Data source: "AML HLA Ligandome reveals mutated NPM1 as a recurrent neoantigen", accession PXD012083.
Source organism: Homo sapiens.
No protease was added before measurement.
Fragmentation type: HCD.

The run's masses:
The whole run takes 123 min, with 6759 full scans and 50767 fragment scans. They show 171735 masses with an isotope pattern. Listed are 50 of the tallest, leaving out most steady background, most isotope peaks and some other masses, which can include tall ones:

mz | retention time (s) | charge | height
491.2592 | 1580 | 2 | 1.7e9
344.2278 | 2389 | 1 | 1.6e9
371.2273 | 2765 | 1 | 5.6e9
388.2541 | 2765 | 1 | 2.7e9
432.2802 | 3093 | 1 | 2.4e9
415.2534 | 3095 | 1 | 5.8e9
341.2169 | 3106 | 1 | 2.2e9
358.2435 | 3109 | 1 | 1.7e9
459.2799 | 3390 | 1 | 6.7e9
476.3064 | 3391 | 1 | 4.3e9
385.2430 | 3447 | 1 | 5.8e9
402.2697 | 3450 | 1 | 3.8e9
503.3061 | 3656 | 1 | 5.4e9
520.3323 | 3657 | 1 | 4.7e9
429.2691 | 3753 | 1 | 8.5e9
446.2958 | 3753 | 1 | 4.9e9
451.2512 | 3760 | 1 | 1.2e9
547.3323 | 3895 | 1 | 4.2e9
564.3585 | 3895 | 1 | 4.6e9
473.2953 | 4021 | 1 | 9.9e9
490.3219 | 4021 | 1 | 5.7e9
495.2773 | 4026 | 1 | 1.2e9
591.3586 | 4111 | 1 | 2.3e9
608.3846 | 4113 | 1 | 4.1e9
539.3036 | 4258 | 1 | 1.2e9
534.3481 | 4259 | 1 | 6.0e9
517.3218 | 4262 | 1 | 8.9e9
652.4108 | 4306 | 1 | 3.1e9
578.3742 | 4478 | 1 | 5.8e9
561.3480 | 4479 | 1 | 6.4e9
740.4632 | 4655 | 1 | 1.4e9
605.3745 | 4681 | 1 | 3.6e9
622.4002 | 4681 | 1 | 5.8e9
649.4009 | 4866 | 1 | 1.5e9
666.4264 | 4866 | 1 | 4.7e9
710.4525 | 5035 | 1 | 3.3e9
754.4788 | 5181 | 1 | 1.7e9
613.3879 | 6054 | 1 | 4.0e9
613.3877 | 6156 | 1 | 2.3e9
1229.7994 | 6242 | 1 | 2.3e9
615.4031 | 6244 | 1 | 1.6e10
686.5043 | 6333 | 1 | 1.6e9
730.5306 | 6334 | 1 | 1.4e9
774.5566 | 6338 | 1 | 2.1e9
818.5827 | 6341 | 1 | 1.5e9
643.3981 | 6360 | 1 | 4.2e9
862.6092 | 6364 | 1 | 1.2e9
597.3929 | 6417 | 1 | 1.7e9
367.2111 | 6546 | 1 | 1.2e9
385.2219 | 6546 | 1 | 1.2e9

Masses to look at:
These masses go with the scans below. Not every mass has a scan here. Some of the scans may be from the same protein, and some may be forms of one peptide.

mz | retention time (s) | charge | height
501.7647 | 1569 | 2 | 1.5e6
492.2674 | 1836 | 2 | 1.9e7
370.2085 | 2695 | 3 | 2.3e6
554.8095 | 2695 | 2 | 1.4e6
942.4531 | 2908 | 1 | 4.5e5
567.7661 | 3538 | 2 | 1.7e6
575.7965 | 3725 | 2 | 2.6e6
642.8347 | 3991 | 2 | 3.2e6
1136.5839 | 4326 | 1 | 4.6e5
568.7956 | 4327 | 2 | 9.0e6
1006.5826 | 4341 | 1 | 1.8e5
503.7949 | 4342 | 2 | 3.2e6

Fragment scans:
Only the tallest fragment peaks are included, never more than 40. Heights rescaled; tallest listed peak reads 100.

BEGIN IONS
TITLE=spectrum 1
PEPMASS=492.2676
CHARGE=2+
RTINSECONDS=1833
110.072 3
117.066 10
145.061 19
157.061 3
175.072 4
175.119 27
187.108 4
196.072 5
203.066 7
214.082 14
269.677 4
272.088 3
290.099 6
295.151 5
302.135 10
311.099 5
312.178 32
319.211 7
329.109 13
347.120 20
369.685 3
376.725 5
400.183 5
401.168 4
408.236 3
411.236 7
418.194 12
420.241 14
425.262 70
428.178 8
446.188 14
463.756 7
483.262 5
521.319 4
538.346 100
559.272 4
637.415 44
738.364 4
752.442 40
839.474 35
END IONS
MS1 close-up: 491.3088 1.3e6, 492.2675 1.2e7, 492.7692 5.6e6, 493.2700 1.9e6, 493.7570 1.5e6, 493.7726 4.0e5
Peak labels: y1+ +R 175.12, y2+ +H 312.18, y3+ +I 425.26, y4+ +I 538.35, y4++ 269.68, y5+ +V 637.42, y5++ 319.21, y6+ +D 752.44, y6++ 376.73, y7+ +S 839.47, y7++ 420.24, y8++ +S 463.76, b2+ +GS 145.06, b4+ +SD 347.12, b5+ +V 446.19, b6+ +I 559.27, y2-NH3+ 295.15, y3-NH3+ 408.24, y4-NH3+ 521.32, y7-H2O++ 411.24, b3-H2O+ 214.08, b4-H2O+ 329.11, b5-H2O+ 428.18, a2+ 117.07, a5+ 418.19, p-H2O++ 483.26, SS-H2O internal 157.06, SS internal 175.07, SD internal 203.07, SSD-H2O internal 272.09, SSD internal 290.10, SDV internal 302.14, immonium H 110.07
Putative peptide: GSSDVIIHR (0.99)

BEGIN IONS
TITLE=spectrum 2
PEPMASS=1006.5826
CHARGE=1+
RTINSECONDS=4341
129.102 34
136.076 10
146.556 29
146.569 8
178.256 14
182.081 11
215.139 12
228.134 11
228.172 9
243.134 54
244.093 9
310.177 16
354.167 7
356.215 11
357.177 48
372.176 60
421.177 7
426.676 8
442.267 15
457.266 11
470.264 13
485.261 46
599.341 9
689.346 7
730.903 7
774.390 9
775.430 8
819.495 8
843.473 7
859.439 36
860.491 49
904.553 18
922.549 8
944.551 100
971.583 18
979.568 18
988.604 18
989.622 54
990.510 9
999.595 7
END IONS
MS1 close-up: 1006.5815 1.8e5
Peak labels: y1+ +Y 182.08, y2+ +K 310.18, b2+ +LE 243.13, b3+ +E 372.18, b4+ +L 485.26, a2+ 215.14, a4+ 457.27, ELI internal 356.22, immonium Y 136.08
Putative peptide: LEELIVKY (0.95)

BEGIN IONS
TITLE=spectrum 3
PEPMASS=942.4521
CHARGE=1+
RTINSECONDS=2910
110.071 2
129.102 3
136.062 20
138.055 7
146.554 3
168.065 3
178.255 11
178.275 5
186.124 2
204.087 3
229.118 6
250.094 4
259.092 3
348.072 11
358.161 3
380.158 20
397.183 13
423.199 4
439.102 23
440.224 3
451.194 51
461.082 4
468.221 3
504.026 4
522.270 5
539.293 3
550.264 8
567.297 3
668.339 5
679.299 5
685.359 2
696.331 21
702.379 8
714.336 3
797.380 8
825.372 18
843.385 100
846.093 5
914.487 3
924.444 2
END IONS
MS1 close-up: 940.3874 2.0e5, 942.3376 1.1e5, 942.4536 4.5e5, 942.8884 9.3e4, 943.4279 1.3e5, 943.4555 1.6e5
Peak labels: y6+ 702.38, b3+ +[Gln->pyro-Glu]-QER 397.18, b4+ +A 468.22, b6+ +VE 696.33, b7+ +E 825.37, y2-H2O+ 229.12, y3-H2O+ 358.16, b4-NH3+ 451.19, b5-NH3+ 550.26, b6-NH3+ 679.30, a4+ 440.22, a6+ 668.34, a7+ 797.38, p-H2O+ 924.44
Putative peptide: [Gln->pyro-Glu]-QERAVEEV (0.99)

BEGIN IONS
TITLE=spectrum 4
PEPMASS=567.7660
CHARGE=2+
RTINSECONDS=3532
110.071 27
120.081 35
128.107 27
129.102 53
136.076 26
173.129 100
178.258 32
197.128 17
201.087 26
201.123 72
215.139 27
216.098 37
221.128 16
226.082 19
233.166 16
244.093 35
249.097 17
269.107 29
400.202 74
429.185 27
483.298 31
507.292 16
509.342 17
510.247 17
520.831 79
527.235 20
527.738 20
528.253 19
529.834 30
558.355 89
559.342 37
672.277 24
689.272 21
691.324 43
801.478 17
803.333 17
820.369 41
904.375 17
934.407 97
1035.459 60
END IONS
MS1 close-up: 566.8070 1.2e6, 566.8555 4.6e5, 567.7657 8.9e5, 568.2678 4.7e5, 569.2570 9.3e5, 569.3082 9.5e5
Peak labels: y3+ +HML 400.20, y4+ +Q 528.25, y5+ +Y 691.32, y6+ +E 820.37, y7+ +N 934.41, y8+ +T 1035.46, b2+ +VT 201.12, y4-H2O+ 510.25, y6-NH3+ 803.33, a2+ 173.13, TN internal 216.10, NE-H2O internal 226.08, NE internal 244.09, HM internal 269.11, YQH internal 429.19, immonium H 110.07, immonium Y 136.08
Putative peptide: VTNEYQHML (0.99)

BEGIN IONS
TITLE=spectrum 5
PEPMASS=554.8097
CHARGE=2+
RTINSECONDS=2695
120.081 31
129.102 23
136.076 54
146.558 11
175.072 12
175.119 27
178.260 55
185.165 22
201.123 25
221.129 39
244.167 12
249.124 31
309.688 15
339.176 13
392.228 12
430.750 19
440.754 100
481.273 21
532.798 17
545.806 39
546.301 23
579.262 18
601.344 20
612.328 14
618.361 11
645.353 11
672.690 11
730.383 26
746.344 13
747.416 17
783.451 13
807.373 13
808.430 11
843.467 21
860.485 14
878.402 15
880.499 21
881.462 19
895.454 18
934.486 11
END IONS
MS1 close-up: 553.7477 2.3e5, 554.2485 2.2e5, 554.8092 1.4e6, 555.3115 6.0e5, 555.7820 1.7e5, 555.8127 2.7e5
Peak labels: y1+ +R 175.12, y5+ 618.36, y5++ 309.69, y6+ +E 747.42, y7+ +I 860.49, y7++ 430.75, y8++ +T 481.27, b2+ +FT 249.12, b8+ 934.49, y5-NH3+ 601.34, y6-NH3+ 730.38, y7-NH3+ 843.47, a2+ 221.13, p-H2O++ 545.81, p-NH3++ 546.30, immonium F 120.08
Putative peptide: FTIESTRVR (0.98)

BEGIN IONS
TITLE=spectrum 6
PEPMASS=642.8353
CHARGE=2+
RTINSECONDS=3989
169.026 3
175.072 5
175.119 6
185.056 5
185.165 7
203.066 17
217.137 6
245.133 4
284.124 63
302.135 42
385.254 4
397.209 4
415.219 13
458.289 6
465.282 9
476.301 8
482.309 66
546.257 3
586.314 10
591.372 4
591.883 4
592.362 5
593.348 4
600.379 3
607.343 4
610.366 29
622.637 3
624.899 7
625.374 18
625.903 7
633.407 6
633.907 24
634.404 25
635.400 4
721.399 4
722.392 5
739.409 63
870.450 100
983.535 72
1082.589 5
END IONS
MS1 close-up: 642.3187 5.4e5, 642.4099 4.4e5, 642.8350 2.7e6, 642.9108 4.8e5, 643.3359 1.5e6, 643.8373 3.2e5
Peak labels: y1+ +R 175.12, y3+ +PL 385.25, y4+ +P 482.31, y5+ +Q 610.37, y6+ +E 739.41, y7+ +M 870.45, y8+ +L 983.54, b2+ +DS 203.07, b3+ +V 302.14, b4+ +L 415.22, b5+ +M 546.26, y4-NH3+ 465.28, y6-H2O+ 721.40, b2-H2O+ 185.06, b3-H2O+ 284.12, b4-H2O+ 397.21, a2+ 175.07, LM-CO internal 217.14, LM internal 245.13
Putative peptide: DSVLMEQPPLR (0.99)

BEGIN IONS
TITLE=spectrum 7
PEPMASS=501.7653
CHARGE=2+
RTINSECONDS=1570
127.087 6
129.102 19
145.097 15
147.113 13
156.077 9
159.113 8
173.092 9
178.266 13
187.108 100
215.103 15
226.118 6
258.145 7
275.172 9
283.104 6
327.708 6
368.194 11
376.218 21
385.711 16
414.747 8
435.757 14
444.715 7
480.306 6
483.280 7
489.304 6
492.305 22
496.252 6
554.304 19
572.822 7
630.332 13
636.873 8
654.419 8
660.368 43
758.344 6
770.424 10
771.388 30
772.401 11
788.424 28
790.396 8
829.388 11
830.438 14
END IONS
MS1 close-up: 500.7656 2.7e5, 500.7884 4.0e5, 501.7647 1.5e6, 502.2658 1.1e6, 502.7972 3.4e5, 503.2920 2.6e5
Peak labels: y1+ +K 147.11, y2+ +Q 275.17, y3+ +T 376.22, y4+ +I 489.30, y6+ +GN 660.37, y7+ +Q 788.42, b2+ +DV 215.10, y1-H2O+ 129.10, y2-NH3+ 258.15, y7-H2O+ 770.42, y7-H2O++ 385.71, a2+ 187.11
Putative peptide: DVQGNITQK (0.99)

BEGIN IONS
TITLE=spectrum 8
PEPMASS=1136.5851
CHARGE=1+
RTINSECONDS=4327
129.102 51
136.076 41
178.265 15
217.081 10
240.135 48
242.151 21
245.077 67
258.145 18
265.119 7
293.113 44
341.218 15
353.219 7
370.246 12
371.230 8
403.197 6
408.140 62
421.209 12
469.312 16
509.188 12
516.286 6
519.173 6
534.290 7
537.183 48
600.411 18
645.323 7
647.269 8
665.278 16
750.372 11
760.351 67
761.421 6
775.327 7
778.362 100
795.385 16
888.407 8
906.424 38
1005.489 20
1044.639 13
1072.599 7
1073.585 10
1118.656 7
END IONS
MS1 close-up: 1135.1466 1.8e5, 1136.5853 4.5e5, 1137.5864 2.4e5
Peak labels: y5+ 600.41, b2+ +DE 245.08, b3+ +Y 408.14, b4+ +E 537.18, b5+ +K 665.28, b6+ +L 778.36, b7+ +Q 906.42, b8+ +V 1005.49, y3-H2O+ 341.22, b4-H2O+ 519.17, b5-H2O+ 647.27, b6-H2O+ 760.35, b7-H2O+ 888.41, a2+ 217.08, a4+ 509.19, a6+ 750.37, EK-H2O internal 240.14, LQ internal 242.15, EK internal 258.15, EY-CO internal 265.12, EY internal 293.11, EKL-H2O internal 353.22, KLQ internal 370.25, EKL internal 371.23, YEK-H2O internal 403.20, YEK internal 421.21, KLQV internal 469.31, YEKL internal 534.29, immonium Y 136.08
Putative peptide: DEYEKLQVL (0.99)

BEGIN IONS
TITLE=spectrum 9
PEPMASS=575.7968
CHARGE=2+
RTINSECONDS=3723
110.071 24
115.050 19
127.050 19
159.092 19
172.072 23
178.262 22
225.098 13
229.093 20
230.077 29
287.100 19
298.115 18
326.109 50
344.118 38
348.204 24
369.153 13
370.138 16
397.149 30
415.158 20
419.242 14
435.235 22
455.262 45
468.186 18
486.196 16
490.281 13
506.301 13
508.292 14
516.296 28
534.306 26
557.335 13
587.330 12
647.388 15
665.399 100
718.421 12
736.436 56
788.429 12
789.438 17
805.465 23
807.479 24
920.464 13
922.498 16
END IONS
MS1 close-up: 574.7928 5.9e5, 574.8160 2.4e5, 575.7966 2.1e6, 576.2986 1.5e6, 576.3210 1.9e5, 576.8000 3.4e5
Peak labels: y4+ 455.26, y6+ +PL 665.40, y7+ +A 736.44, y8+ +A 807.48, y9+ +D 922.50, b2+ +GG 115.05, b3+ +G 172.07, b4+ +G 229.09, b5+ +D 344.12, b6+ +A 415.16, b7+ +A 486.20, y6-H2O+ 647.39, y7-H2O+ 718.42, b5-H2O+ 326.11, b6-H2O+ 397.15, b7-H2O+ 468.19, HS internal 225.10, GGD internal 230.08, GGGD internal 287.10, PLH internal 348.20, APLH internal 419.24, PLHS internal 435.24, PLHSV internal 534.31, immonium H 110.07
Putative peptide: GGGGDAAPLHSVL (0.99)

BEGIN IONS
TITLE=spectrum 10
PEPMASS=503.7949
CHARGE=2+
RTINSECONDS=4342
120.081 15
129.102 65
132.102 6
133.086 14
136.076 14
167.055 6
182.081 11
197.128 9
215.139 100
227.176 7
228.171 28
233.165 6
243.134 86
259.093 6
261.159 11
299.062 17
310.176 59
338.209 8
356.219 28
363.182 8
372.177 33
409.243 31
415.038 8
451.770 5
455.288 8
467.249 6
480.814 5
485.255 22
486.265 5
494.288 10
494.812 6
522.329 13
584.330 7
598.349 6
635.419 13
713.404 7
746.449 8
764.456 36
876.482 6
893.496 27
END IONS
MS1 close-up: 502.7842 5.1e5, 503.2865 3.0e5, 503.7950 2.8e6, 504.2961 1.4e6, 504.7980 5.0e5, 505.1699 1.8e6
The same neutral mass as scan 2, at another charge and at about the same time. Recurring here: scan 2's b2+, b3+, b4+, y1+ and y2+.
Peak labels: y1+ +Y 182.08, y2+ +K 310.18, y3+ +V 409.24, y4+ +I 522.33, y5+ +L 635.42, y6+ +E 764.46, y7+ +E 893.50, b2+ +LE 243.13, b3+ +E 372.18, b4+ +L 485.26, b5+ +I 598.35, y6-H2O+ 746.45, b4-H2O+ 467.25, a2+ 215.14, LI internal 227.18, VK internal 228.17, EE internal 259.09, ELI-H2O internal 338.21, ELI internal 356.22, ELIV internal 455.29, immonium Y 136.08
Putative peptide: LEELIVKY (0.99)

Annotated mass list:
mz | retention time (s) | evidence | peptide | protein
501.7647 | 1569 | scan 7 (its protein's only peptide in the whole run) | DVQGNITQK | VPS41 (rests on one peptide)
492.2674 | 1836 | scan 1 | GSSDVIIHR | PHRF1
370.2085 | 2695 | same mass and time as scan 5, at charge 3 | FTIESTRVR | DYNC1H1
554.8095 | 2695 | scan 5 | FTIESTRVR | DYNC1H1
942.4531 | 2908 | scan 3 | [Gln->pyro-Glu]-QERAVEEV | PHRF1 (or a close relative)
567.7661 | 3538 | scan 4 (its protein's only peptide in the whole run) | VTNEYQHML | ARMCX3 (rests on one peptide)
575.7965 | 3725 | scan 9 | GGGGDAAPLHSVL | DYNC1H1
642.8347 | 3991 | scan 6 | DSVLMEQPPLR | DYNC1H1
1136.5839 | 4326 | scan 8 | DEYEKLQVL | DYNC1H1
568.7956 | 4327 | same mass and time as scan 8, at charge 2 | DEYEKLQVL | DYNC1H1
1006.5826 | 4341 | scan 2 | LEELIVKY | LONRF1
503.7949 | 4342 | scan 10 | LEELIVKY | LONRF1

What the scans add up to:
- Scans 1 and 3: 2 peptides of PHD and RING finger domain-containing protein 1 (PHRF1, Q9P1Y6). These scans cover residues 519-527 and 1567-1574 of its 1649 residues. 1 of the peptides could also come from a close relative.
- Scans 5, 6, 8 and 9: 4 peptides of Cytoplasmic dynein 1 heavy chain 1 (DYNC1H1, Q14204). These scans cover residues 425-433, 718-726, 1770-1782 and 1794-1804 of its 4646 residues.